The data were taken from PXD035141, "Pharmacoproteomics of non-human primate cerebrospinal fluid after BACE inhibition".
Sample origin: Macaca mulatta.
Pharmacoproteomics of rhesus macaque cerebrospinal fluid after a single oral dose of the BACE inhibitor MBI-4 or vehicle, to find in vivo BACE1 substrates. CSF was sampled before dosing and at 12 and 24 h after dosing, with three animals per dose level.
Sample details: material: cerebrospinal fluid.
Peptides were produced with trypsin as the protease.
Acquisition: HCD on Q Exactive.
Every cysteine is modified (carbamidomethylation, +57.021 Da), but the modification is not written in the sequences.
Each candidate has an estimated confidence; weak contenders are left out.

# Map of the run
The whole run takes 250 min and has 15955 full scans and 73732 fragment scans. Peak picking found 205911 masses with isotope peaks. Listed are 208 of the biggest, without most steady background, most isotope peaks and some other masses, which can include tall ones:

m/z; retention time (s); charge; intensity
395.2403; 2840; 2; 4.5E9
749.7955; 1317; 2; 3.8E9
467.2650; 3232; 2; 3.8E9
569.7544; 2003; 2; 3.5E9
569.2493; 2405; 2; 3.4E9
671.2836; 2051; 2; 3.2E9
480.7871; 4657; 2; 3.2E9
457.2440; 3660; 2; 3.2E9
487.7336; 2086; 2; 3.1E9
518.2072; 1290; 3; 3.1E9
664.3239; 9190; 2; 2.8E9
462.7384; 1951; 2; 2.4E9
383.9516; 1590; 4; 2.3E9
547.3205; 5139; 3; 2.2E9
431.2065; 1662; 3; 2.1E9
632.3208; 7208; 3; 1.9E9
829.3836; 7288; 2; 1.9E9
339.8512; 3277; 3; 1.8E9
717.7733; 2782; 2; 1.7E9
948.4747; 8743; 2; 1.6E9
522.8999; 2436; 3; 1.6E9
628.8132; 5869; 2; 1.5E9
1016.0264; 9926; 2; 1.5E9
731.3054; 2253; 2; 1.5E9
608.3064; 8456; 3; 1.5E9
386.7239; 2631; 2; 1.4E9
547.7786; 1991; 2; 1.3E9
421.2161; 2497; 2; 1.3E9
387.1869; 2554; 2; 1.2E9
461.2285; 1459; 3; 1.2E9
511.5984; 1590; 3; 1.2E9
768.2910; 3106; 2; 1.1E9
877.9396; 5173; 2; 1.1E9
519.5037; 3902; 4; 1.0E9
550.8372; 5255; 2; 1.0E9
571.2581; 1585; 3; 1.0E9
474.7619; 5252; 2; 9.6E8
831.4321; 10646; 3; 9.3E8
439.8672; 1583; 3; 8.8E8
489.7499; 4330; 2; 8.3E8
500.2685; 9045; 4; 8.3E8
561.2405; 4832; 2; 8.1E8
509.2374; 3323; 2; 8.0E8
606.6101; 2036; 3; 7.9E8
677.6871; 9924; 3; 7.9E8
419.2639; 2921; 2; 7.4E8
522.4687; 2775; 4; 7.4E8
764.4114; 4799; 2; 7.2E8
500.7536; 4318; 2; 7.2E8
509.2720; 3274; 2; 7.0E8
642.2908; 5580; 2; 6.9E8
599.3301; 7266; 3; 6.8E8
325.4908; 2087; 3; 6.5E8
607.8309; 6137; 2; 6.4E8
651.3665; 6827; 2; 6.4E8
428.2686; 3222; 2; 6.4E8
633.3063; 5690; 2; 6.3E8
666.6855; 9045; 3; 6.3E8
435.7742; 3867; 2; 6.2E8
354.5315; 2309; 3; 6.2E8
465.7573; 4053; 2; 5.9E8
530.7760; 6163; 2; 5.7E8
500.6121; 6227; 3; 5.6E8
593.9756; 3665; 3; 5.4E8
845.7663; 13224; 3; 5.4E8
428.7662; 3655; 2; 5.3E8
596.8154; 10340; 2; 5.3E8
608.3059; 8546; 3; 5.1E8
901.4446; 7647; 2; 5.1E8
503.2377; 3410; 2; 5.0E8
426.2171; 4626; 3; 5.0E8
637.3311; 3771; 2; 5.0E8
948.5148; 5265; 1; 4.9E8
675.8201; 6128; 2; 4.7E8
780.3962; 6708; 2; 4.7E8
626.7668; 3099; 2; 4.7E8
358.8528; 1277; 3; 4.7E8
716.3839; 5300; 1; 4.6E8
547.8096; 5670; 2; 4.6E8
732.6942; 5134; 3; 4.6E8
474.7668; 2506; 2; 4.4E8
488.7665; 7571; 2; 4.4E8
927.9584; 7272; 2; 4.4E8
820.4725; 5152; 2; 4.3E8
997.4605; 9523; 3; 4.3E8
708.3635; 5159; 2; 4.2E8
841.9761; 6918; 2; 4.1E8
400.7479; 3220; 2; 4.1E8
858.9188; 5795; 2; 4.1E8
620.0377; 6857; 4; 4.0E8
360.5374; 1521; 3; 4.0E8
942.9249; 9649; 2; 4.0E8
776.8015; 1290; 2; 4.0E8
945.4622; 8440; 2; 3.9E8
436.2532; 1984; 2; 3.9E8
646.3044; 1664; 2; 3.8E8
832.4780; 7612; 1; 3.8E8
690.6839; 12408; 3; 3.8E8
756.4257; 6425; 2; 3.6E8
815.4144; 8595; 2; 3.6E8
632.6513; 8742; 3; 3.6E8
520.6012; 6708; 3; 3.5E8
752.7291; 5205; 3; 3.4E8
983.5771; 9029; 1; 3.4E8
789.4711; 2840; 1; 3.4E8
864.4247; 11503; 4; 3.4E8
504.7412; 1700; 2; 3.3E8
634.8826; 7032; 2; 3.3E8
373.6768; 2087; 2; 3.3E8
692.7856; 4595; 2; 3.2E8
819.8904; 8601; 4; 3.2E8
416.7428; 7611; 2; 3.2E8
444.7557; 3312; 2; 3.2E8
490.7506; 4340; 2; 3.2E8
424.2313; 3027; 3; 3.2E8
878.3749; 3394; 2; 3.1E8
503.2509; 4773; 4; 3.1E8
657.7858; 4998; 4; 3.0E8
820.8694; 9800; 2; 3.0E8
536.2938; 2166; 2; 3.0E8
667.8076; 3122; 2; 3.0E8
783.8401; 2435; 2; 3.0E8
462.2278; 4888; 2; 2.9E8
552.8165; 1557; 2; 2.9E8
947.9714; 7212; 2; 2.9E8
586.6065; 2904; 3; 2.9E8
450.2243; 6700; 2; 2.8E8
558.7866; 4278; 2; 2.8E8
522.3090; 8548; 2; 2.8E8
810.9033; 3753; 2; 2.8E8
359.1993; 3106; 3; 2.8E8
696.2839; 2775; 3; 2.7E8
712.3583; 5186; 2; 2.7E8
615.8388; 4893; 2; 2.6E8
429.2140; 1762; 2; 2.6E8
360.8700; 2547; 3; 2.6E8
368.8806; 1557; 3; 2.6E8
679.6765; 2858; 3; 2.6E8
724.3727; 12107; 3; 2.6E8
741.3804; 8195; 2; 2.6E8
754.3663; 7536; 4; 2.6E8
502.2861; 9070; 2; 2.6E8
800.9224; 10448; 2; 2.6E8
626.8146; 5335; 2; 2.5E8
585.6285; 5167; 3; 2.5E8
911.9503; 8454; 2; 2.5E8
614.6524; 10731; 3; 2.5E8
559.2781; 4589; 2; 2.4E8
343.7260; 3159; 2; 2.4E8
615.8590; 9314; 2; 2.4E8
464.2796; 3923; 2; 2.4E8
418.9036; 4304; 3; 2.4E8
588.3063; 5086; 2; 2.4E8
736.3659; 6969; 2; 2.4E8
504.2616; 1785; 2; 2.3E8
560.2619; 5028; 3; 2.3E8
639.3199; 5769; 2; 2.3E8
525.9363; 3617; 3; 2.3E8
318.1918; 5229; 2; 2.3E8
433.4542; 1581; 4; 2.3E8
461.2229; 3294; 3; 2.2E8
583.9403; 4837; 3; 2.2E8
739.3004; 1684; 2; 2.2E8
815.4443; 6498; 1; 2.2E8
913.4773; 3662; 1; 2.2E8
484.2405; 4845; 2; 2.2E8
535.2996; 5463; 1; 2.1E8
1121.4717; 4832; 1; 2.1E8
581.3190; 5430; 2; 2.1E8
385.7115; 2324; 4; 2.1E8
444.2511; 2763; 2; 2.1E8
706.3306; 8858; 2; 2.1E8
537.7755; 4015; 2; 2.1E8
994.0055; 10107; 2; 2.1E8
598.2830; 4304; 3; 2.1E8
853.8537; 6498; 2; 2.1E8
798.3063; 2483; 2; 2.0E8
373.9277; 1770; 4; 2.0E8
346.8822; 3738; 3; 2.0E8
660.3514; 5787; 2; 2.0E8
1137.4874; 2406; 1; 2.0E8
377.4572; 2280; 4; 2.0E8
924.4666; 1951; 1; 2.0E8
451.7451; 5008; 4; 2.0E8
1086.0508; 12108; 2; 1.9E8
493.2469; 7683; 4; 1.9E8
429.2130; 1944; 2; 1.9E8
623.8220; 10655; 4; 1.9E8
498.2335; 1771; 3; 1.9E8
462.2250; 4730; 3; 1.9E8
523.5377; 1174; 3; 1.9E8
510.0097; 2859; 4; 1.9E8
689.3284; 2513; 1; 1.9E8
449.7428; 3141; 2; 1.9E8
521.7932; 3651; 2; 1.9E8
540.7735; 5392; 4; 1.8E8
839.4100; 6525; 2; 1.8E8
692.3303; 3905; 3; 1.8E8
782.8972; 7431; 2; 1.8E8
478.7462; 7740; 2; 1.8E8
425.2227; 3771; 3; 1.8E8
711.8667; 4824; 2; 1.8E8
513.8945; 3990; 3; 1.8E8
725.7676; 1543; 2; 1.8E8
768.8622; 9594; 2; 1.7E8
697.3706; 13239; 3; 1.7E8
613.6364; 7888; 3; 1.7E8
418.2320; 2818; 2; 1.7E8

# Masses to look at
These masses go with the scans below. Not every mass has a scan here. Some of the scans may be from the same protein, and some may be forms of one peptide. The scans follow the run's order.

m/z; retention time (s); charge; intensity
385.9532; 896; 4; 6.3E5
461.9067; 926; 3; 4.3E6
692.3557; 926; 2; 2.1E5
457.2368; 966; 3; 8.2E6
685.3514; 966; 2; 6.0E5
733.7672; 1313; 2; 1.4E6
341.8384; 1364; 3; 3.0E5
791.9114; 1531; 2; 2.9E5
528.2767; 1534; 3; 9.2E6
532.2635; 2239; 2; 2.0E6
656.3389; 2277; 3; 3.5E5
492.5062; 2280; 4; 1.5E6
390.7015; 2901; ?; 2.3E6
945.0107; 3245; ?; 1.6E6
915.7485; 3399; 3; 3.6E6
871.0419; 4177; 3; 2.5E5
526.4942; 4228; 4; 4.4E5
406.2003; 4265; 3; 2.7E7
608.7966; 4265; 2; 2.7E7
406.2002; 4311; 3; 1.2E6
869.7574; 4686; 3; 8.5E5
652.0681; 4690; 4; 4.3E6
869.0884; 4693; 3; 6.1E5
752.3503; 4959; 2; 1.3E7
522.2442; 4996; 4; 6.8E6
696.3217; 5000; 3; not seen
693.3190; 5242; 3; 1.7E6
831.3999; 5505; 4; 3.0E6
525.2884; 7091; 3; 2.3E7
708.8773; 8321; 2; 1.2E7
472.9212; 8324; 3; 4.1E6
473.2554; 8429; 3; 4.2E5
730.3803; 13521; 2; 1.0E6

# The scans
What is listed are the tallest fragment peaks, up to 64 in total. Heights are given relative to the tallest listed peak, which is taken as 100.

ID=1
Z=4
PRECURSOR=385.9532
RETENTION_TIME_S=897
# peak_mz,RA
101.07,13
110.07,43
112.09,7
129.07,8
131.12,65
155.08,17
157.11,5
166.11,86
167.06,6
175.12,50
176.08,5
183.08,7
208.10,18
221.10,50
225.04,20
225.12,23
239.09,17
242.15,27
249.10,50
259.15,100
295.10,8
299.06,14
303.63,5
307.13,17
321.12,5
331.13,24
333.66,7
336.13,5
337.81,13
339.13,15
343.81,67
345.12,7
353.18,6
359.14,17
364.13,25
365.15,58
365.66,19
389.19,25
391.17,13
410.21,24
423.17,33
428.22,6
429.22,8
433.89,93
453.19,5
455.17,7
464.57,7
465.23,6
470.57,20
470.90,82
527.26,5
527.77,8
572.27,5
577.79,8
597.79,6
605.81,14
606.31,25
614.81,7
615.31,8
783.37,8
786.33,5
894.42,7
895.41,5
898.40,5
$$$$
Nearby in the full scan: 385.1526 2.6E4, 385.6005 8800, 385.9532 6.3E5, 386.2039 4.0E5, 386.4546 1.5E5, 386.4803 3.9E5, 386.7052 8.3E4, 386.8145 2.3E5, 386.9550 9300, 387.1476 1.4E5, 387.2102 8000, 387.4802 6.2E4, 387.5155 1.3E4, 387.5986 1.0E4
Peptide matches:
#1 LQAGTGRPQDAN[Deamidated]RR - 75%
Annotated peaks:
* 259.15 = y4++
* 433.89 = y12+++
* 166.11 = y2++
* 175.12 = y1
* 242.15 = b2
* 410.21 = y11+++
* 225.12 = b2-NH3
* 101.07 = Imm-Q
* 577.79 = y10-NH3++
* 429.22 = y7++
* 615.31 = y11++ iso1
* 112.09 = Imm-R-NH3
* 614.81 = y11++
* 353.18 = b4-NH3
* 527.26 = y9-NH3++
* 157.11 = y1-H2O

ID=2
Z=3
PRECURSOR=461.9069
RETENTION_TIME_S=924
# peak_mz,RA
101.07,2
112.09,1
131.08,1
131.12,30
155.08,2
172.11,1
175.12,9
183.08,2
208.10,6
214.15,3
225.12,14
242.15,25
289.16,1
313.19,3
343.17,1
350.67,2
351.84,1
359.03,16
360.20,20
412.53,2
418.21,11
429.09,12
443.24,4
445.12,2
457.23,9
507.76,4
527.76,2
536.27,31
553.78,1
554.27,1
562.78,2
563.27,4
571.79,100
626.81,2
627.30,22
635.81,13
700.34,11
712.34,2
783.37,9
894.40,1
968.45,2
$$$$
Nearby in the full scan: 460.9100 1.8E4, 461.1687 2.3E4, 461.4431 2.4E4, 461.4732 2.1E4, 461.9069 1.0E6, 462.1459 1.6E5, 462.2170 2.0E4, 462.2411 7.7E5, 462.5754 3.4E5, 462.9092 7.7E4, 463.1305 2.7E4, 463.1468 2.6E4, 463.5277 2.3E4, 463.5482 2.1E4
Peptide matches:
#1 LQAGTGRPQDANR - 99%
Annotated peaks:
* 571.79 = y11++
* 536.27 = y10++
* 242.15 = b2
* 627.30 = y12-NH3++
* 360.20 = y3
* 225.12 = b2-NH3
* 635.81 = y12++
* 700.34 = y6
* 175.12 = y1
* 457.23 = y8++
* 563.27 = y11-NH3++
* 507.76 = y9++
* 313.19 = b3
* 214.15 = a2
* 562.78 = y11-H2O++
* 626.81 = y12-H2O++
* 527.76 = y10-NH3++
* 350.67 = y6++
* 101.07 = Imm-Q
* 112.09 = Imm-R-NH3
* 289.16 = y2
* 343.17 = y3-NH3

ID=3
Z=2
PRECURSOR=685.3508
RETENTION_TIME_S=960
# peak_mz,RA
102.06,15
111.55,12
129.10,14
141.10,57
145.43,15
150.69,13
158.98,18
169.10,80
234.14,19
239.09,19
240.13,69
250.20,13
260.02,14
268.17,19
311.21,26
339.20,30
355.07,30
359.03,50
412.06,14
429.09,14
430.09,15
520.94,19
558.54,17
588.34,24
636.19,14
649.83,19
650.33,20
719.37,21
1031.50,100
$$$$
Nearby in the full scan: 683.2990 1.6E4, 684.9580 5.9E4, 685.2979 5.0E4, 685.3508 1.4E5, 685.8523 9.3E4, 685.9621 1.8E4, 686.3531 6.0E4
Peptide matches:
#1 APAVAEENPKESK - 99%
Annotated peaks:
* 1031.50 = y9
* 169.10 = b2
* 240.13 = b3
* 141.10 = a2
* 339.20 = b4
* 311.21 = a4
* 588.34 = y5
* 268.17 = internal-PAV
* 649.83 = y12++
* 234.14 = y2
* 102.06 = Imm-E
* 129.10 = y1-H2O

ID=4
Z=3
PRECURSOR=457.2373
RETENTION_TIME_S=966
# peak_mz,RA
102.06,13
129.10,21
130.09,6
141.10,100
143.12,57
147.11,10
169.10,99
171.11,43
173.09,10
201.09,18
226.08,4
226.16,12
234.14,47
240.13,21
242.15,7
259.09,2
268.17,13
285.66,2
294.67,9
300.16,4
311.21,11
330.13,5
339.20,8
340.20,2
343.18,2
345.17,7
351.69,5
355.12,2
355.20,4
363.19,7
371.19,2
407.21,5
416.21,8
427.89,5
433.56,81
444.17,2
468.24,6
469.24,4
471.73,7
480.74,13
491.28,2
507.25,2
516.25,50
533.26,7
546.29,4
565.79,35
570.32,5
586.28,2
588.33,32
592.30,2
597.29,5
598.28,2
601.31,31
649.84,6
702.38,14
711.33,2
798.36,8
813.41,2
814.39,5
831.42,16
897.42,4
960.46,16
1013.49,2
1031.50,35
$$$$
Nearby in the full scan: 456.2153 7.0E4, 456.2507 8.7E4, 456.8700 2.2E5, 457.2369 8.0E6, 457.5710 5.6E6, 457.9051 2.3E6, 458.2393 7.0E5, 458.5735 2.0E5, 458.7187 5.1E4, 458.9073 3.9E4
Same neutral mass as scan 3, in a different charge state and at about the same time. Shared peaks include that scan's b2, b3, b4, y2, y5, y9 and y12++.
Peptide matches:
#1 APAVAEENPKESK - 99%
Annotated peaks:
* 141.10 = a2
* 169.10 = b2
* 433.56 = y12+++
* 143.12 = internal-AV-CO
* 516.25 = y9++
* 234.14 = y2
* 171.11 = internal-AV
* 1031.50 = y9
* 565.79 = y10++
* 588.33 = y5
* 601.31 = y11++
* 129.10 = y1-H2O
* 240.13 = b3
* 201.09 = internal-AE
* 831.42 = y7
* 960.46 = y8
* 702.38 = y6
* 268.17 = internal-PAV
* 102.06 = Imm-E
* 480.74 = y8++
* 226.16 = internal-PK
* 311.21 = a4
* 147.11 = y1
* 173.09 = y3-H2O++
* 294.67 = y5++
* 339.20 = b4
* 416.21 = y7++
* 345.17 = y3-H2O
* 242.15 = internal-AVA
* 363.19 = y3
* 471.73 = y8-H2O++
* 468.24 = internal-PAVAE
* 649.84 = y12++
* 130.09 = y1-NH3
* 330.13 = internal-AEE
* 570.32 = y5-H2O
* 351.69 = y6++
* 407.21 = y7-H2O++
* 597.29 = internal-PAVAEE
* 300.16 = internal-VAE
* 355.20 = internal-PKE
* 469.24 = internal-ENPK
* 491.28 = y4
* 285.66 = y5-H2O++
* 813.41 = y7-H2O
* 444.17 = internal-AEEN
* 343.18 = y6-NH3++
* 259.09 = internal-EE
* 371.19 = internal-AVAE
* 592.30 = y11-H2O++
* 507.25 = y9-H2O++
* 1013.49 = y9-H2O

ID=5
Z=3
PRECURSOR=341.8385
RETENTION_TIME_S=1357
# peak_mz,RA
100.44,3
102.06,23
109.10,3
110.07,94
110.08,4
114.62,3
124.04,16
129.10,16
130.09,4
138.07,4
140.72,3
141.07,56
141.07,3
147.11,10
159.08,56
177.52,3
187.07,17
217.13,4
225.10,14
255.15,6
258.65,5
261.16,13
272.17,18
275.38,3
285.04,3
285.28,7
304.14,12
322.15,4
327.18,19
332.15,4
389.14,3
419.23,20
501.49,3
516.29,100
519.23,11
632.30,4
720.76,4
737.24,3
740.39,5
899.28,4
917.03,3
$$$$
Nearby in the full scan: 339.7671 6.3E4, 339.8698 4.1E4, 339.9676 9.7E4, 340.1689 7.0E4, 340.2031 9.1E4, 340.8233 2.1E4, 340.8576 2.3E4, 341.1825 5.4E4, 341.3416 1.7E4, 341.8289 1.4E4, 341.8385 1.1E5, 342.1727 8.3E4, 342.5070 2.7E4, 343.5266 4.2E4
Peptide matches:
#1 GEPSHPFPR - 99%
Annotated peaks:
* 516.29 = y4
* 110.07 = Imm-H
* 159.08 = a2
* 102.06 = Imm-E
* 419.23 = y7++
* 327.18 = y5++
* 272.17 = y2
* 187.07 = b2
* 225.10 = internal-SH
* 304.14 = internal-PSH-H2O
* 255.15 = y2-NH3
* 258.65 = y4++
* 322.15 = internal-PSH

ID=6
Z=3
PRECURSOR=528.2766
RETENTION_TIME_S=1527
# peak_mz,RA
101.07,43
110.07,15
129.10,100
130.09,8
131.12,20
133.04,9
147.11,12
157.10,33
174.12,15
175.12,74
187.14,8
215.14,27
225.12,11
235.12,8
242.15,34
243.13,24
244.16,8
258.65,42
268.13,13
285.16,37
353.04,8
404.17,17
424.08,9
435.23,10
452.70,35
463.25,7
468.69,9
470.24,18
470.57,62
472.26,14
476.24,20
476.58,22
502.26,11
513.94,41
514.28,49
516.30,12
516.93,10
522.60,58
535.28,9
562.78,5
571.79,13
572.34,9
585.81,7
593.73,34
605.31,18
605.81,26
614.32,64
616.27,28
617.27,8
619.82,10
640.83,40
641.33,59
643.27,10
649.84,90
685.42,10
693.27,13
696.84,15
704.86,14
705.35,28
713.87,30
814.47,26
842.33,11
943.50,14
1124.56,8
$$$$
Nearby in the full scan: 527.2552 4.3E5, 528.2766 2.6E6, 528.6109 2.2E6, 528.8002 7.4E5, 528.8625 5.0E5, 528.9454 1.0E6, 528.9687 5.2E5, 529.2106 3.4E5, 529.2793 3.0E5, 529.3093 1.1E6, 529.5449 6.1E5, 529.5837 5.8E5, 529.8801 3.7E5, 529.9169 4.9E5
Peptide matches:
#1 [Carbamyl]-LQAGTGRPQDANRR - 85%
Annotated peaks:
* 129.10 = a1
* 649.84 = y12++
* 175.12 = y1
* 614.32 = y11++
* 641.33 = y12-NH3++
* 522.60 = parent-NH3+++
* 101.07 = Imm-Q
* 258.65 = y4++
* 640.83 = y12-H2O++
* 285.16 = b2
* 157.10 = b1
* 713.87 = y13++
* 705.35 = y13-NH3++
* 605.81 = y11-NH3++
* 476.58 = y13+++ iso1
* 476.24 = y13+++
* 605.31 = y11-H2O++
* 704.86 = b13++
* 268.13 = b2-NH3
* 516.30 = y4
* 535.28 = y9++
* 585.81 = y10++

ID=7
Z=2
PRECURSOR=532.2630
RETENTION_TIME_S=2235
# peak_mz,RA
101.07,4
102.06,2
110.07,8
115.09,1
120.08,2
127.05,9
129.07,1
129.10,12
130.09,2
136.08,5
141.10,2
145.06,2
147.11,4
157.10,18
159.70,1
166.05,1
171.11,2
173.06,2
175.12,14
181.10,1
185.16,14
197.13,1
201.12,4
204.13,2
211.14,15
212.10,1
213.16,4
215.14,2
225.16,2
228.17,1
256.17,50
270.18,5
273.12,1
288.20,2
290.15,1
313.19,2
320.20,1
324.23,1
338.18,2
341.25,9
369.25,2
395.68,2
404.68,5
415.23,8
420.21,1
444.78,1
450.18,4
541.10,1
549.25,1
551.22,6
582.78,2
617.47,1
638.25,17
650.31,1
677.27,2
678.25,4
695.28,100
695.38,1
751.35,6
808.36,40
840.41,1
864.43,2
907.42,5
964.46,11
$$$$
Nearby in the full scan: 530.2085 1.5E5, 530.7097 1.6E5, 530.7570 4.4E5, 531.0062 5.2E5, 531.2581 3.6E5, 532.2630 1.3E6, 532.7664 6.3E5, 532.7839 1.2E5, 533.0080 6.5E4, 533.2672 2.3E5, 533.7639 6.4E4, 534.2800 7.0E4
Peptide matches:
#1 VGVIGSTCDR - 99%
Annotated peaks:
* 695.28 = y6
* 256.17 = b3
* 808.36 = y7
* 157.10 = b2
* 638.25 = y5
* 185.16 = internal-VI-CO
* 175.12 = y1
* 129.10 = a2
* 964.46 = y9
* 127.05 = internal-GS-H2O
* 341.25 = a4
* 551.22 = y4
* 907.42 = y8
* 404.68 = y7++
* 270.18 = internal-GVI
* 213.16 = internal-VI
* 450.18 = y3
* 678.25 = y6-NH3
* 145.06 = internal-GS
* 171.11 = internal-IG
* 395.68 = y7-H2O++
* 677.27 = y6-H2O
* 369.25 = b4
* 228.17 = a3
* 290.15 = y2
* 273.12 = y2-NH3

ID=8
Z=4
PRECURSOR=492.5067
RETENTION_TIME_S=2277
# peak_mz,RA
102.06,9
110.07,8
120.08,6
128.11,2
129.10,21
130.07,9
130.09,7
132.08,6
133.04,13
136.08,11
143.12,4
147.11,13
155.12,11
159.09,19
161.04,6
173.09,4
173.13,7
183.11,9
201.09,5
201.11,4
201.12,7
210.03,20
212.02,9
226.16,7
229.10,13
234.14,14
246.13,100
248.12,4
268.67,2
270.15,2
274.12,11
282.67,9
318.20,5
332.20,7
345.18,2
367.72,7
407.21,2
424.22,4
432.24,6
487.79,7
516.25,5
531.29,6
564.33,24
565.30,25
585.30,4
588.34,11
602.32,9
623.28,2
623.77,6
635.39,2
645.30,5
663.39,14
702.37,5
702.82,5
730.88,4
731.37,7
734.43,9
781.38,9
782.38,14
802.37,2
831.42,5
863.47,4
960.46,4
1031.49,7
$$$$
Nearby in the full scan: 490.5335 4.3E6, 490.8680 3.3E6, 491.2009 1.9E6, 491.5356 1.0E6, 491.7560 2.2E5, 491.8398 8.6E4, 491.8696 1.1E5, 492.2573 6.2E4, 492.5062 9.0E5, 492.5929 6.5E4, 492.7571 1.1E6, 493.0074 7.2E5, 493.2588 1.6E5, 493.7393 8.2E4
Against scan 4, the neutral mass is about 597.31 Da heavier. Recurring here: scan 4's y1, y2, y5, y6, y7, y8, y9 and y9++.
Peptide matches:
#1 CLPARAPAVAEENPKESK - 90%
Annotated peaks:
* 246.13 = a2
* 565.30 = y16+++
* 564.33 = internal-PARAPA
* 129.10 = y1-H2O
* 234.14 = y2
* 147.11 = y1
* 133.04 = a1
* 588.34 = y5
* 274.12 = b2
* 102.06 = Imm-E
* 1031.49 = y9
* 130.09 = y1-NH3
* 702.37 = y6
* 516.25 = y9++
* 831.42 = y7
* 960.46 = y8
* 173.09 = y3-H2O++
* 345.18 = y3-H2O
* 407.21 = y7-H2O++

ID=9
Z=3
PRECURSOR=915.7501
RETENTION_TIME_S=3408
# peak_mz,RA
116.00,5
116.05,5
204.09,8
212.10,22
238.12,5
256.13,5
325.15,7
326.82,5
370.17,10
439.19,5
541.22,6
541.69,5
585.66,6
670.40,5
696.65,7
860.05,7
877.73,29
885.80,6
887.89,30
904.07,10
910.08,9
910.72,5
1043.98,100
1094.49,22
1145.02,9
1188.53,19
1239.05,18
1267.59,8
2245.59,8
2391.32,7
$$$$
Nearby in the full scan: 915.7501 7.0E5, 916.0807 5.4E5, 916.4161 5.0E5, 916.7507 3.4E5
Peptide matches:
#1 NPGTSTTPSQPNSAGVQDTEMGPCRR - 90%
Annotated peaks:
* 1043.98 = y19++
* 887.89 = y16++
* 877.73 = y25+++
* 212.10 = b2
* 1094.49 = y20++
* 1188.53 = y22++
* 1239.05 = y23++
* 370.17 = b4
* 1145.02 = y21++
* 910.08 = parent-NH3+++
* 1267.59 = y24++
* 541.22 = b6-NH3
* 256.13 = internal-PGT
* 238.12 = internal-PGT-H2O
* 439.19 = b5-H2O

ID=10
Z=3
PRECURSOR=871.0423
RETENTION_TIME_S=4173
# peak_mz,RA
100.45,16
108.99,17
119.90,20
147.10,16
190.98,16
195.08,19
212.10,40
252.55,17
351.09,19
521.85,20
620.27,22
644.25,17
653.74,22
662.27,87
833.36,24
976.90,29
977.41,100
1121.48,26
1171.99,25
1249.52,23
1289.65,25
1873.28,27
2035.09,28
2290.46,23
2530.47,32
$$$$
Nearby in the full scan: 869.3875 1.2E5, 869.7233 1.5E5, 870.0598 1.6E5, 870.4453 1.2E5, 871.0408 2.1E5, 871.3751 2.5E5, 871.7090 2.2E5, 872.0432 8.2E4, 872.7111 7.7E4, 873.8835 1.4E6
Peptide matches:
#1 NPGTSTTPSQPNSAGVQDTEMGPCR plus a sodium ion in place of a proton (+21.982 Da), site not determined - 40%
Annotated peaks:
* 212.10 = b2
* 976.90 = y18++
* 1121.48 = y21++
* 1171.99 = y22++
* 620.27 = y5
* 195.08 = b2-NH3

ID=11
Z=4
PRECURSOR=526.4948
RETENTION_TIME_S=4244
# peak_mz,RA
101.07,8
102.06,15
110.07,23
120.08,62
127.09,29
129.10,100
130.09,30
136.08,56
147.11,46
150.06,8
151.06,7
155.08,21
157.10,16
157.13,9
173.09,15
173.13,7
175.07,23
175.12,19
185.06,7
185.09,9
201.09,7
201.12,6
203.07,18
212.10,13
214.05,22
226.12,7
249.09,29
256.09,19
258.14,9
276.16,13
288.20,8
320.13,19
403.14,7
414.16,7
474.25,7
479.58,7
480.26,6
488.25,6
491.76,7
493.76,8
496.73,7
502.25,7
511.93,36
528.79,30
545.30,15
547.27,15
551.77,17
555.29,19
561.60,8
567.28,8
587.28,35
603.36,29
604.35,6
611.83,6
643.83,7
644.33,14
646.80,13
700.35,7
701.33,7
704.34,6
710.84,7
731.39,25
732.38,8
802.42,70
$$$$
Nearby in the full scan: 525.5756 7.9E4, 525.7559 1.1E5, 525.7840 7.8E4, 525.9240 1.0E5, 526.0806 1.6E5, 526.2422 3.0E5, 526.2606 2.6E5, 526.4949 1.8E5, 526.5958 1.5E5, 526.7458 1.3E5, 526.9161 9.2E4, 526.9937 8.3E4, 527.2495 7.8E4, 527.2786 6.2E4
Peptide matches:
#1 DSAEPNSDLAESIRDM[Oxidation]HAK picked at isotope +1 - 90%
Annotated peaks:
* 129.10 = y1-H2O
* 147.11 = y1
* 587.28 = y10++
* 130.09 = y1-NH3
* 110.07 = Imm-H
* 175.07 = a2
* 555.29 = y10-CH4SO++
* 256.09 = b3-H2O
* 203.07 = b2
* 551.77 = y9++
* 102.06 = Imm-E
* 644.33 = y11++ iso1
* 567.28 = y15+++
* 701.33 = y12++
* 643.83 = y11++
* 502.25 = y4
* 185.06 = b2-H2O
* 414.16 = internal-PNSD
* 403.14 = b4
* 201.12 = y2-NH3
* 611.83 = y11-CH4SO++

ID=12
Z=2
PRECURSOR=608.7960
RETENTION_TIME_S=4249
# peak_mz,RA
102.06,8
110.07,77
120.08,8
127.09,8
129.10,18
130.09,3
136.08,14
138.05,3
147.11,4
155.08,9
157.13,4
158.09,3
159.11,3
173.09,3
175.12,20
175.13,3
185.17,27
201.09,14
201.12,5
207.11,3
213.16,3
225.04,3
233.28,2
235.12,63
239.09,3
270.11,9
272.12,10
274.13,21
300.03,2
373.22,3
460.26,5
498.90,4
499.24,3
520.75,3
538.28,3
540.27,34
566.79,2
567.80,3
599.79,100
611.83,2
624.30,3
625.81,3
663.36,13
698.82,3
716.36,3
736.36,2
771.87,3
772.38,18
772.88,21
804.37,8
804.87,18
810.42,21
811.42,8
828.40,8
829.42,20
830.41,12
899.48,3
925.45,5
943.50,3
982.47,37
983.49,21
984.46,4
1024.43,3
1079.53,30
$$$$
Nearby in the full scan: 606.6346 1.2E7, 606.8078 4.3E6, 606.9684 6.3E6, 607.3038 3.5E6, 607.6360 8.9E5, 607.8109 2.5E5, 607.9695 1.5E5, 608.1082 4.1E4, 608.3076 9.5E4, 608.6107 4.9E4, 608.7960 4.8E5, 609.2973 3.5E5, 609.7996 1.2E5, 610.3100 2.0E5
Peptide matches:
#1 HPGDFGNFAVR - 99%
Annotated peaks:
* 599.79 = parent-H2O++
* 110.07 = Imm-H
* 235.12 = b2
* 982.47 = y9
* 540.27 = y10++
* 1079.53 = y10
* 810.42 = y7
* 274.13 = b3-H2O
* 175.12 = y1
* 663.36 = y6
* 270.11 = internal-PGD
* 155.08 = internal-PG
* 120.08 = Imm-F
* 127.09 = internal-PG-CO
* 925.45 = y8
* 158.09 = y1-NH3

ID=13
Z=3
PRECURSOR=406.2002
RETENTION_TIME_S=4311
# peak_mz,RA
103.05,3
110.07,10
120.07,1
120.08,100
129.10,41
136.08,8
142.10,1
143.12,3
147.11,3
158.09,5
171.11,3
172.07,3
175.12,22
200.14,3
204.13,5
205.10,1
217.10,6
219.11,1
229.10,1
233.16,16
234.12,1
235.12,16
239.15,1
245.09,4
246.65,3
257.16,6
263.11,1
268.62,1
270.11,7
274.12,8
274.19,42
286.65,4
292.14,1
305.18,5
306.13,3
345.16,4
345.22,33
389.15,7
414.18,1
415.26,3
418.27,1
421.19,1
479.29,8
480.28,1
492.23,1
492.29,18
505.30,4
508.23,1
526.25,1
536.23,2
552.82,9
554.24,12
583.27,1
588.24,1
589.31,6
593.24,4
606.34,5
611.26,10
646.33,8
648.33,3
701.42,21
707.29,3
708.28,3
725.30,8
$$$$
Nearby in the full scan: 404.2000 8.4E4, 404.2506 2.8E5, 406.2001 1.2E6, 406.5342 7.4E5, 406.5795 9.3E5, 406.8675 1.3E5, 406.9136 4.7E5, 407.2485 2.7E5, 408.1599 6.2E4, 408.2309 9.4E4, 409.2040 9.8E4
Peptide matches:
#1 HPGDFGNFAVR - 99%
Annotated peaks:
* 120.08 = Imm-F
* 274.19 = y2
* 345.22 = y3
* 175.12 = y1
* 492.29 = y4
* 235.12 = b2
* 554.24 = b5
* 611.26 = b6
* 110.07 = Imm-H
* 646.33 = y6-NH3
* 725.30 = b7
* 389.15 = b4-H2O
* 270.11 = internal-PGD
* 257.16 = y2-NH3
* 589.31 = y5-NH3
* 606.34 = y5
* 158.09 = y1-NH3
* 593.24 = b6-H2O
* 707.29 = b7-H2O
* 171.11 = internal-AV
* 172.07 = internal-GN
* 246.65 = y4++
* 306.13 = b6++
* 143.12 = internal-AV-CO
* 536.23 = b5-H2O
* 268.62 = b5-H2O++
* 292.14 = b3
* 219.11 = internal-FA
* 583.27 = a6
* 205.10 = internal-FG
* 588.24 = internal-PGDFGN
Another precursor seems to contribute: LFGAKPVSLTGK/3 at m/z 406.58, with y1 147.11, y2 204.13, y3 305.18, y4 418.27, y5 505.30, y7 701.42

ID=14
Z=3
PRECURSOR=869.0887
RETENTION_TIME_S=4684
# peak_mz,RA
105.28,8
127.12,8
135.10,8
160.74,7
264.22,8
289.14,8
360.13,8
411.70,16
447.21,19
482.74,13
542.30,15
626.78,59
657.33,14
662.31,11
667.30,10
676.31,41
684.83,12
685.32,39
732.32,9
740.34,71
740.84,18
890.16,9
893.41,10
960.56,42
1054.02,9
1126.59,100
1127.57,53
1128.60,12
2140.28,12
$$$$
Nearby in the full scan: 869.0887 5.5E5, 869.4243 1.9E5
Peptide matches:
#1 RDGDGALHAACQVQPSATLDAAQPR - 90%
Annotated peaks:
* 1126.59 = y11
* 740.34 = b14++
* 626.78 = b12++
* 676.31 = b13++
* 685.32 = b7
* 447.21 = b9++
* 411.70 = b8++
* 542.30 = y5
* 657.33 = y6
* 482.74 = b10++
* 893.41 = b9
* 667.30 = b13-H2O++
* 360.13 = internal-ACQ

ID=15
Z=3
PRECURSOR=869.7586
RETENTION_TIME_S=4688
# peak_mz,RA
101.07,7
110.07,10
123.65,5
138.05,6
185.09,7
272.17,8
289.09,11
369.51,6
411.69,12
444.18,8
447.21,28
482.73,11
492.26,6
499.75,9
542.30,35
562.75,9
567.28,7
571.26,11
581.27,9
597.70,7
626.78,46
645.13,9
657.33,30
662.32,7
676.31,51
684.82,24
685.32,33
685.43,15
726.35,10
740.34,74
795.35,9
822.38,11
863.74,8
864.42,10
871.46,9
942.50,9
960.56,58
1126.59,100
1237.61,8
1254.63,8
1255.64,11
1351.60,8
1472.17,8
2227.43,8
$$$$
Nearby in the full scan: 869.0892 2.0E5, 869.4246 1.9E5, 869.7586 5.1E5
Peptide matches:
#1 RDGDGALHAACQVQPSATLDAAQPR picked at isotope +2 - 99%
Annotated peaks:
* 1126.59 = y11
* 740.34 = b14++
* 676.31 = b13++
* 626.78 = b12++
* 542.30 = y5
* 685.32 = b7
* 657.33 = y6
* 447.21 = b9++
* 411.69 = b8++
* 822.38 = b8
* 289.09 = internal-CQ
* 482.73 = b10++
* 110.07 = Imm-H
* 562.75 = b11++
* 942.50 = y9
* 871.46 = y8
* 1237.61 = y12-NH3
* 1351.60 = b13
* 272.17 = y2
* 444.18 = b4
* 1254.63 = y12
* 185.09 = internal-PS
* 101.07 = Imm-Q

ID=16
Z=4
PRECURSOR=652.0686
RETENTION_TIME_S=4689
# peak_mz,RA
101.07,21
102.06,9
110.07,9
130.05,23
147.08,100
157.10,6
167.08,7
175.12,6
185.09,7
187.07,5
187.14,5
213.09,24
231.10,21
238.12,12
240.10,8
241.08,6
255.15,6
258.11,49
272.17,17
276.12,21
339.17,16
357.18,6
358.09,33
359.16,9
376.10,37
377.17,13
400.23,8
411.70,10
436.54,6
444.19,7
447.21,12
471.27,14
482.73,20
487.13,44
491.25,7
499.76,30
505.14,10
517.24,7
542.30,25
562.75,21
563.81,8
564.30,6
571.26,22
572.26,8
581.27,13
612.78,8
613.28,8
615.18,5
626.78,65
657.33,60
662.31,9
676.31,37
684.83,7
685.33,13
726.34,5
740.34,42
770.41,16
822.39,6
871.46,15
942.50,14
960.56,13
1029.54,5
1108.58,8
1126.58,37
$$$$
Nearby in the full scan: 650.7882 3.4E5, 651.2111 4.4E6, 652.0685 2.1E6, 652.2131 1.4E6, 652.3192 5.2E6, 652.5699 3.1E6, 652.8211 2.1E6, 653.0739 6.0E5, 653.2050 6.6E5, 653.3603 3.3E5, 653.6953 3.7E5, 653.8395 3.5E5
The same neutral mass as scan 14, at another charge and at about the same time. The peaks in common include scan 14's b9++, b10++, b12++, b13++, b14++, y5, y6 and y11.
Peptide matches:
#1 RDGDGALHAACQVQPSATLDAAQPR - 99%
Annotated peaks:
* 626.78 = b12++
* 657.33 = y6
* 258.11 = internal-DAA
* 740.34 = b14++
* 676.31 = b13++
* 1126.58 = y11
* 542.30 = y5
* 101.07 = Imm-Q
* 562.75 = b11++
* 482.73 = b10++
* 272.17 = y2
* 770.41 = y7
* 871.46 = y8
* 471.27 = y4
* 942.50 = y9
* 685.33 = b7
* 447.21 = b9++
* 411.70 = b8++
* 110.07 = Imm-H
* 1108.58 = y11-H2O
* 400.23 = y3
* 185.09 = internal-PS
* 444.19 = b4
* 167.08 = internal-PS-H2O
* 357.18 = internal-DGAL
* 822.39 = b8
* 255.15 = y2-NH3
* 175.12 = y1
* 157.10 = internal-PS-CO
* 187.07 = internal-DA

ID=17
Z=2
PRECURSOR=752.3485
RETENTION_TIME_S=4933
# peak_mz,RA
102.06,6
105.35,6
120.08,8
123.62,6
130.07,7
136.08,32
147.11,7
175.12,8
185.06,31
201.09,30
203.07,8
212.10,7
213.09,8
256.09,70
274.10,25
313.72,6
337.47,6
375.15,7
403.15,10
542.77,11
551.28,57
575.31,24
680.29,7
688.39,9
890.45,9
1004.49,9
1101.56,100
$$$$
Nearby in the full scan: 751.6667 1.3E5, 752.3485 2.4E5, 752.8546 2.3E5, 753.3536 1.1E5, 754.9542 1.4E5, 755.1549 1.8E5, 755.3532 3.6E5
Peptide matches:
#1 DSAEPNSDLAESIR - 99%
Annotated peaks:
* 1101.56 = y10
* 256.09 = b3-H2O
* 551.28 = y10++
* 185.06 = b2-H2O
* 201.09 = internal-AE
* 274.10 = b3
* 575.31 = y5
* 542.77 = y10-NH3++
* 403.15 = b4
* 890.45 = y8
* 688.39 = y6
* 1004.49 = y9
* 175.12 = y1
* 203.07 = b2
* 375.15 = a4
* 212.10 = internal-PN
* 102.06 = Imm-E

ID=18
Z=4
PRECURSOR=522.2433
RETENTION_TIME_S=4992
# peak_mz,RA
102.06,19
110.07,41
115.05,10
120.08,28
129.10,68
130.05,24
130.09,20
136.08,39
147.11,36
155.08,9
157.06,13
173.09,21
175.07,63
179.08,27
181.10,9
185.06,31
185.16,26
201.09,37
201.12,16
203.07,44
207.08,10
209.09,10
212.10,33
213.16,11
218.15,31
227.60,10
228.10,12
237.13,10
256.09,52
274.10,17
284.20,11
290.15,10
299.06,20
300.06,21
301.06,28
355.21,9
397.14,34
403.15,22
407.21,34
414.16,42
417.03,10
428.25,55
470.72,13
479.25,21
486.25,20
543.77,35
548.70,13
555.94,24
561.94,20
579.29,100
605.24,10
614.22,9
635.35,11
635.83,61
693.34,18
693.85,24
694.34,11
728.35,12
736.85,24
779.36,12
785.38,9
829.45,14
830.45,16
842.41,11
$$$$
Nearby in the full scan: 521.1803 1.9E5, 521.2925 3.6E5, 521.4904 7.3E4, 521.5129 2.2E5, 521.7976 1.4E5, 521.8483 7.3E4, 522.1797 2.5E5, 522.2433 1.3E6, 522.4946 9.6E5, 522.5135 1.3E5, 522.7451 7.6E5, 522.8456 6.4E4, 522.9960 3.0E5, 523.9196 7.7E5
Against scan 17, this peptide measures about 582.26 Da heavier. Shared peaks include that scan's b2, b3 and b4. Shifted by that mass, divided by the ion's charge: scan 17's y10++ to 842.41 (y15++ here).
Peptide matches:
#1 DSAEPNSDLAESIRDMHAK - 99%
Annotated peaks:
* 579.29 = y10++
* 129.10 = y1-H2O
* 175.07 = a2
* 635.83 = y11++
* 256.09 = b3-H2O
* 203.07 = b2
* 414.16 = internal-PNSD
* 110.07 = Imm-H
* 201.09 = internal-AE
* 147.11 = y1
* 543.77 = y9++
* 212.10 = internal-PN
* 185.06 = b2-H2O
* 218.15 = y2
* 693.85 = y12++ iso1
* 736.85 = y13++
* 403.15 = b4
* 173.09 = internal-AE-CO
* 479.25 = y8++
* 486.25 = y4
* 130.09 = y1-NH3
* 561.94 = y15+++
* 102.06 = Imm-E
* 693.34 = y12++
* 274.10 = b3
* 201.12 = y2-NH3
* 728.35 = y13-NH3++
* 842.41 = y15++
* 355.21 = y3

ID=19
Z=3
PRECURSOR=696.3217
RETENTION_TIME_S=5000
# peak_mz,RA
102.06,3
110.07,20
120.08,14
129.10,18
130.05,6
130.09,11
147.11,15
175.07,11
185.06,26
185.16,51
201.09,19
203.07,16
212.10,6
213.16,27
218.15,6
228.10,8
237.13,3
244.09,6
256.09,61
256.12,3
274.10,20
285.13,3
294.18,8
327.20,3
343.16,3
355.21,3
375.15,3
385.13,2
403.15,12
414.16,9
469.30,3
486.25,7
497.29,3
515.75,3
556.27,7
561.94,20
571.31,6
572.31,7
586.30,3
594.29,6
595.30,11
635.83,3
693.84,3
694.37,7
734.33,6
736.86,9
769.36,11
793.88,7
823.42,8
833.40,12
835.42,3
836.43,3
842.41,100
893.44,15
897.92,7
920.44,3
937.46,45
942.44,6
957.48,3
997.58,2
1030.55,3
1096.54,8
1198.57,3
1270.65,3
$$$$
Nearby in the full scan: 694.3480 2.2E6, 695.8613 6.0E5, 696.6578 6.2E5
Peptide matches:
#1 DSAEPNSDLAESIRDMHAK picked at isotope +1 - 99%
Annotated peaks:
* 842.41 = y15++
* 256.09 = b3-H2O
* 185.06 = b2-H2O
* 110.07 = Imm-H
* 274.10 = b3
* 201.09 = internal-AE
* 129.10 = y1-H2O
* 203.07 = b2
* 147.11 = y1
* 403.15 = b4
* 833.40 = y15-H2O++
* 175.07 = a2
* 130.09 = y1-NH3
* 736.86 = y13++
* 414.16 = internal-PNSD
* 486.25 = y4
* 897.92 = y16-H2O++
* 793.88 = y14++
* 942.44 = y17++
* 218.15 = y2
* 734.33 = b14-H2O++
* 212.10 = internal-PN
* 375.15 = a4
* 635.83 = y11++
* 1270.65 = y11
* 102.06 = Imm-E
* 355.21 = y3
* 385.13 = b4-H2O

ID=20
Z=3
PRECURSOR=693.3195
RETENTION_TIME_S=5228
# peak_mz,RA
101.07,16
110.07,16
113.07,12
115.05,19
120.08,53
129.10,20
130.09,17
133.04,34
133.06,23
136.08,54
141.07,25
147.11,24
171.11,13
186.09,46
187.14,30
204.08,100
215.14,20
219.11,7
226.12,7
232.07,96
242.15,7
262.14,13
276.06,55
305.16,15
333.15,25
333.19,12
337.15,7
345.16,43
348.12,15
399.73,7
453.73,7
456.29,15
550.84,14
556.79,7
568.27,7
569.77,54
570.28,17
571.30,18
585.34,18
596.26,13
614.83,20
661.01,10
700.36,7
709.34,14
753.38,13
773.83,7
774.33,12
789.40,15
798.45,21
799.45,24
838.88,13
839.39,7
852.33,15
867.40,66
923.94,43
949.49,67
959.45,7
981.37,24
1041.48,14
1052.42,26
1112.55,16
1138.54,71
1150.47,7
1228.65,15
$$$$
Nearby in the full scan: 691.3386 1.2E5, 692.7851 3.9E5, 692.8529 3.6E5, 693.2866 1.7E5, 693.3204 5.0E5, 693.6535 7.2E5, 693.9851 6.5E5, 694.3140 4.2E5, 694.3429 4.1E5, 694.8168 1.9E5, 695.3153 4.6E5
Peptide matches:
#1 CALGLQCHPPEDDEAPLR - 99%
Annotated peaks:
* 204.08 = a2
* 232.07 = b2
* 1138.54 = y10
* 867.40 = y15++
* 569.77 = y10++
* 923.94 = y16++
* 345.16 = b3
* 133.04 = a1
* 585.34 = y5
* 110.07 = Imm-H
* 101.07 = Imm-Q
* 456.29 = y4
* 1041.48 = y9
* 838.88 = y14++
* 774.33 = y13-NH3++ iso1
* 242.15 = internal-ALG
* 700.36 = y6
* 773.83 = y13-NH3++
* 959.45 = y17++

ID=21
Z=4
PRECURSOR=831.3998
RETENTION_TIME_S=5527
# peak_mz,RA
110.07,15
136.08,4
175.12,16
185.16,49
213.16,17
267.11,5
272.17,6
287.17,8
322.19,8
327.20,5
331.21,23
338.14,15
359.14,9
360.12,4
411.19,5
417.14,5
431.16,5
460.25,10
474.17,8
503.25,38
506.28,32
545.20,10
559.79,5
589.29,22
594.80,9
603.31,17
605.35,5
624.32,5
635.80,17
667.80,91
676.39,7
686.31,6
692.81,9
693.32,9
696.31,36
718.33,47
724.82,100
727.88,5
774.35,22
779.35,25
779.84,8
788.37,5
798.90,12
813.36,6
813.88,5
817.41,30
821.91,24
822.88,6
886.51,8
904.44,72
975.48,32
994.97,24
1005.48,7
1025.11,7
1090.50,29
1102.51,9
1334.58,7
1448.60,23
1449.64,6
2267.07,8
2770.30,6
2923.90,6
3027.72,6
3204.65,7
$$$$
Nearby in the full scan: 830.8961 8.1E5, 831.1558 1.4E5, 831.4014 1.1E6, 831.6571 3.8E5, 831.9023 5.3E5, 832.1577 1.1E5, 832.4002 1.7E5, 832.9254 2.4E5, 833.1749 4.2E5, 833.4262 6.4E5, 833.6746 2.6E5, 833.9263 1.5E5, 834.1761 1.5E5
Peptide matches:
#1 AIHVHQFGDLSQGCESTGPHYNPLAVPHPR picked at isotope +1 - 55%
#2 AIHVHQFGDLSQ[Deamidated]GCESTGPHYNPLAVPHPR - 30%
A deamidated peptide is hard to tell from a heavier isotope of the unmodified one.
Annotated peaks (first sequence):
* 503.25 = b9++
* 506.28 = y4
* 994.97 = y18++
* 603.31 = b11++
* 175.12 = y1
* 110.07 = Imm-H
* 1102.51 = y20++
* 594.80 = b11-NH3++
* 886.51 = y8
* 322.19 = b3
* 1005.48 = b9
* 676.39 = y6
* 272.17 = y2
* 727.88 = y13++
* 605.35 = y5
* 559.79 = b10++
* 136.08 = Imm-Y

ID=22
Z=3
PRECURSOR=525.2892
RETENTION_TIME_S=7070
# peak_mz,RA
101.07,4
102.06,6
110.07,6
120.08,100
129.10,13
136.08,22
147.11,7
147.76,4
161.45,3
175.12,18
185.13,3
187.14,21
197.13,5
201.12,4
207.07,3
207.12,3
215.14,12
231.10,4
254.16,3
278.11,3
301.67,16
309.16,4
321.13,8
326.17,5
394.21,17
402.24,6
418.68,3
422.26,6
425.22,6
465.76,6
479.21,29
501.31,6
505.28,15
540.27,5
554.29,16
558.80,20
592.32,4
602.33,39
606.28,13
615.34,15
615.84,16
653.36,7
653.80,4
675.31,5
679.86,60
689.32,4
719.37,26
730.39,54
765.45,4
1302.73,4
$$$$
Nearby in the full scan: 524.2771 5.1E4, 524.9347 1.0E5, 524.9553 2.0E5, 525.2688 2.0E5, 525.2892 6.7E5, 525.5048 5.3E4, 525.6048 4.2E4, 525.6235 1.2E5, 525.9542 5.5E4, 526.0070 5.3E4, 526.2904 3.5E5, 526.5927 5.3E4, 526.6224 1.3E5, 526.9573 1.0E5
Peptide matches:
#1 ITEIWQELTQRR picked at isotope +1 - 99%
Annotated peaks:
* 679.86 = y10++
* 730.39 = y11++
* 187.14 = a2
* 558.80 = y8++
* 175.12 = y1
* 615.84 = y9++ iso1
* 615.34 = y9++
* 215.14 = b2
* 465.76 = y7++
* 102.06 = Imm-E
* 197.13 = b2-H2O
* 326.17 = b3-H2O
* 101.07 = Imm-Q

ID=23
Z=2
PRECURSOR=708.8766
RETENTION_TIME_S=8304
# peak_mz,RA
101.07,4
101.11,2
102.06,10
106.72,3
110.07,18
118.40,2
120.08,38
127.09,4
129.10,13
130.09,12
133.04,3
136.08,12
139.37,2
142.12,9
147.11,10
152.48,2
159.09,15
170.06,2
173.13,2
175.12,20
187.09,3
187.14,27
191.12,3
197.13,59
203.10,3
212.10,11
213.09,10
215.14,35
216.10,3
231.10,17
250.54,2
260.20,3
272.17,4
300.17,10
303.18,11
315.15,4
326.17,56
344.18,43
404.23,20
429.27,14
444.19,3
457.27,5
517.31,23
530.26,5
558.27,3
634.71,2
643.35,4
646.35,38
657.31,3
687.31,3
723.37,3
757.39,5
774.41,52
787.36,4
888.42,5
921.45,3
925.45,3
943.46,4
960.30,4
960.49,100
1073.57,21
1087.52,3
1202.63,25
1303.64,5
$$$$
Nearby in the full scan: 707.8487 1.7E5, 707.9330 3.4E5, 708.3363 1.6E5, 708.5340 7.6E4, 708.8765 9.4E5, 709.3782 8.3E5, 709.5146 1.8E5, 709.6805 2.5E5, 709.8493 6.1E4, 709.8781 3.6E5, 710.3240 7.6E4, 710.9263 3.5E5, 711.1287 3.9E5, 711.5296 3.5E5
Peptide matches:
#1 ITEIWQELTQR - 99%
Annotated peaks:
* 960.49 = y7
* 197.13 = b2-H2O
* 326.17 = b3-H2O
* 774.41 = y6
* 344.18 = b3
* 646.35 = y5
* 215.14 = b2
* 187.14 = a2
* 1202.63 = y9
* 517.31 = y4
* 1073.57 = y8
* 404.23 = y3
* 175.12 = y1
* 231.10 = internal-TE
* 159.09 = Imm-W
* 429.27 = a4
* 303.18 = y2
* 300.17 = internal-IW
* 213.09 = internal-TE-H2O
* 102.06 = Imm-E
* 757.39 = y6-NH3
* 457.27 = b4
* 272.17 = internal-IW-CO
* 643.35 = b5
* 101.07 = Imm-Q
* 943.46 = y7-NH3
* 315.15 = internal-WQ
* 203.10 = internal-TE-CO
* 444.19 = internal-WQE

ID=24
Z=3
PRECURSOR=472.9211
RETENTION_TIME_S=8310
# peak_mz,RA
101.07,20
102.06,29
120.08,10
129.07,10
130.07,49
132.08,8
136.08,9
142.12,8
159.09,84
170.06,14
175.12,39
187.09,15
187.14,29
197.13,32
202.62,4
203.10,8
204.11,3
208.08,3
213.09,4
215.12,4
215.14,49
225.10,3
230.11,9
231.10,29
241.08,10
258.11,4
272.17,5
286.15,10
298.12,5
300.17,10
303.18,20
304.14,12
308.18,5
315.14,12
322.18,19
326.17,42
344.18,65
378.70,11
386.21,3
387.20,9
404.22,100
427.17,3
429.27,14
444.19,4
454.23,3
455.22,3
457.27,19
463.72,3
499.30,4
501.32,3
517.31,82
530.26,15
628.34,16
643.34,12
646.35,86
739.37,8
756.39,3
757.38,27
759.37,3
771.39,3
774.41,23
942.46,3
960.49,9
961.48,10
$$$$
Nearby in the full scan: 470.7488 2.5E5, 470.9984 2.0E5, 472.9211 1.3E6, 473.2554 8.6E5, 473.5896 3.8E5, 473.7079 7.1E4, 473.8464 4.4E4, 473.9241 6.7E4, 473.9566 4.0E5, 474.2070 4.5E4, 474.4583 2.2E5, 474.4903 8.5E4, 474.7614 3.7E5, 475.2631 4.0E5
The same neutral mass as scan 23, at another charge and at about the same time. Recurring here: that scan's b5, y1, y2, y3, y4, y5, y6 and y7.
Peptide matches:
#1 ITEIWQELTQR - 99%
Annotated peaks:
* 404.22 = y3
* 646.35 = y5
* 159.09 = Imm-W
* 517.31 = y4
* 344.18 = b3
* 215.14 = b2
* 326.17 = b3-H2O
* 175.12 = y1
* 197.13 = b2-H2O
* 102.06 = Imm-E
* 231.10 = internal-TE
* 187.14 = a2
* 757.38 = y6-NH3
* 774.41 = y6
* 101.07 = Imm-Q
* 303.18 = y2
* 457.27 = b4
* 628.34 = y5-H2O
* 530.26 = internal-TEIW
* 429.27 = a4
* 315.14 = internal-WQ
* 643.34 = b5
* 378.70 = y6-H2O++
* 286.15 = y2-NH3
* 300.17 = internal-IW
* 230.11 = internal-TQ
* 960.49 = y7
* 387.20 = y3-NH3
* 203.10 = internal-TE-CO
* 272.17 = internal-IW-CO
* 258.11 = internal-QE
* 499.30 = y4-H2O
* 202.62 = y3++
* 213.09 = internal-TE-H2O
* 444.19 = internal-WQE
* 756.39 = y6-H2O

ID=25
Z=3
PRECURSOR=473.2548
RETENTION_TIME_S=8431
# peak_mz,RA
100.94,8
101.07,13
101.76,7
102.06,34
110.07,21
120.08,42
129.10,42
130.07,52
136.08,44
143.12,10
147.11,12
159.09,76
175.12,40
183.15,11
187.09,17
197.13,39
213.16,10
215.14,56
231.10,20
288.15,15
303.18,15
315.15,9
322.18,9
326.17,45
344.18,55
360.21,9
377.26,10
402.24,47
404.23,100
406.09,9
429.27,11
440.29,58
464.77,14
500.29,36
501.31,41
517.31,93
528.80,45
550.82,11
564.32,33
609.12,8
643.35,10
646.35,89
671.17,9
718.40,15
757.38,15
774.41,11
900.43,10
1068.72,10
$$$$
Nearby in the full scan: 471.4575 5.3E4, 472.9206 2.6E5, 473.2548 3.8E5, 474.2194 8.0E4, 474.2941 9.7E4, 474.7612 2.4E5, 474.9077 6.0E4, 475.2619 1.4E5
Peptide matches:
#1 ITEIWQELTQR picked at isotope +1 - 99%
Annotated peaks:
* 404.23 = y3
* 517.31 = y4
* 646.35 = y5
* 159.09 = Imm-W
* 215.14 = b2
* 344.18 = b3
* 326.17 = b3-H2O
* 175.12 = y1
* 197.13 = b2-H2O
* 102.06 = Imm-E
* 231.10 = internal-TE
* 303.18 = y2
* 101.07 = Imm-Q
* 774.41 = y6
* 643.35 = b5
* 315.15 = internal-WQ

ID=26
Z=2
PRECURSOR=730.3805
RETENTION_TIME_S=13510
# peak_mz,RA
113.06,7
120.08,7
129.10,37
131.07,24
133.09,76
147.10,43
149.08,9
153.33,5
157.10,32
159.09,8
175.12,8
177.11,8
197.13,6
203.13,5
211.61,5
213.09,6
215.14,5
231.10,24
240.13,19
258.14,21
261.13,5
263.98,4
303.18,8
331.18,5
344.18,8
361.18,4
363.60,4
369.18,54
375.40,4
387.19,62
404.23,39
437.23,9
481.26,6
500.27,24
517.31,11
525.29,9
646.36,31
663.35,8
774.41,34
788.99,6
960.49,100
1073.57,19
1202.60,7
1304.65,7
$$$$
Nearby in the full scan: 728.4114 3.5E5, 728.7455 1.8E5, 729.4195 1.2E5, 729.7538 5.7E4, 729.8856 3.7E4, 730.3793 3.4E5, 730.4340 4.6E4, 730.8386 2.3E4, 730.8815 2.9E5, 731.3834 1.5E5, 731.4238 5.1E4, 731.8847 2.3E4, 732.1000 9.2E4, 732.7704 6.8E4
Compared with scan 24, this peptide measures about 43.00 Da heavier. Shared peaks include scan 24's y1, y2, y3, y4, y5, y6 and y7. Shifted by that mass: that scan's b2 to 258.14, b3 to 387.19, b4 to 500.27.
Peptide matches:
#1 [Carbamyl]-ITEIWQELTQR - 90%
Annotated peaks:
* 960.49 = y7
* 387.19 = b3
* 369.18 = b3-H2O
* 404.23 = y3
* 129.10 = a1
* 774.41 = y6
* 157.10 = b1
* 646.36 = y5
* 500.27 = b4
* 231.10 = internal-TE
* 258.14 = b2
* 1073.57 = y8
* 240.13 = b2-H2O
* 517.31 = y4
* 175.12 = y1
* 159.09 = Imm-W
* 303.18 = y2
* 344.18 = internal-TEI
* 213.09 = internal-TE-H2O
* 197.13 = internal-LT-H2O
* 215.14 = internal-LT

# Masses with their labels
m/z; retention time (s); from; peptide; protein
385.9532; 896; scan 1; LQAGTGRPQDAN[Deamidated]RR (uncertain); IGFBP6, if the peptide is right
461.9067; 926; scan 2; LQAGTGRPQDANR; IGFBP6
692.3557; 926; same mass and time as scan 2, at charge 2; LQAGTGRPQDANR; IGFBP6
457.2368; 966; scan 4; APAVAEENPKESK; IGFBP6
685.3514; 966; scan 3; APAVAEENPKESK; IGFBP6
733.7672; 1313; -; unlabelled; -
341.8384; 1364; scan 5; GEPSHPFPR; MEGF9
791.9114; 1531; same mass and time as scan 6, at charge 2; [Carbamyl]-LQAGTGRPQDANRR; IGFBP6
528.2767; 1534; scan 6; [Carbamyl]-LQAGTGRPQDANRR; IGFBP6
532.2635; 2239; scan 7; VGVIGSTCDR; MEGF9
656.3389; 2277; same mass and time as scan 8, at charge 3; CLPARAPAVAEENPKESK; IGFBP6
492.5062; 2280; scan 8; CLPARAPAVAEENPKESK; IGFBP6
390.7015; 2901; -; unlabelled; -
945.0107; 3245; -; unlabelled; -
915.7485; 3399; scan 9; NPGTSTTPSQPNSAGVQDTEMGPCRR; IGFBP6
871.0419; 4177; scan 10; NPGTSTTPSQPNSAGVQDTEMGPCR + a sodium ion in place of a proton (+21.982 Da) (site open) (only a guess); IGFBP6, if the peptide is right
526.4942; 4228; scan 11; DSAEPNSDLAESIRDM[Oxidation]HAK picked at isotope +1; SOD3
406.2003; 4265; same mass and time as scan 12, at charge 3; HPGDFGNFAVR; SOD3
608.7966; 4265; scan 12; HPGDFGNFAVR; SOD3
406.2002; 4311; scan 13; HPGDFGNFAVR; SOD3
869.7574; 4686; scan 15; RDGDGALHAACQVQPSATLDAAQPR picked at isotope +2; a variant or close relative of SOD3
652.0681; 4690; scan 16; RDGDGALHAACQVQPSATLDAAQPR; a variant or close relative of SOD3
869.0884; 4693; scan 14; RDGDGALHAACQVQPSATLDAAQPR; a variant or close relative of SOD3
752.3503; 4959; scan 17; DSAEPNSDLAESIR; SOD3
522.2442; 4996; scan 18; DSAEPNSDLAESIRDMHAK; SOD3
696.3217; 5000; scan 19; DSAEPNSDLAESIRDMHAK picked at isotope +1; SOD3
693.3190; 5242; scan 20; CALGLQCHPPEDDEAPLR; IGFBP6
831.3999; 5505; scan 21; AIHVHQFGDLSQGCESTGPHYNPLAVPHPR picked at isotope +1 (uncertain); SOD3
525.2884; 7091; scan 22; ITEIWQELTQRR picked at isotope +1; SOD3
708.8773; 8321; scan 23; ITEIWQELTQR; SOD3
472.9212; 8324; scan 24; ITEIWQELTQR; SOD3
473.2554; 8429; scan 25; ITEIWQELTQR picked at isotope +1; SOD3
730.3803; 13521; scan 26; [Carbamyl]-ITEIWQELTQR; SOD3

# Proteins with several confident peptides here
- Scans 2, 3, 4, 6, 8, 9 and 20: 6 peptides of Insulin-like growth factor-binding protein 6 (IGFBP6, H9FTZ5). These scans cover residues 77-94, 103-134 and 139-164 of its 239 residues. Scans 1 and 10 may belong here too.
- Scans 5 and 7: 2 peptides of Multiple epidermal growth factor-like domains protein 9 (MEGF9, F7C0W7). These scans cover residues 57-65 and 274-283 of its 599 residues.
- Scans 11, 12, 13, 14, 15, 16, 17, 18, 19, 21, 22, 23, 24, 25 and 26: 7 peptides of Superoxide dismutase [Cu-Zn] (SOD3, H9FYU6) or of its close relatives.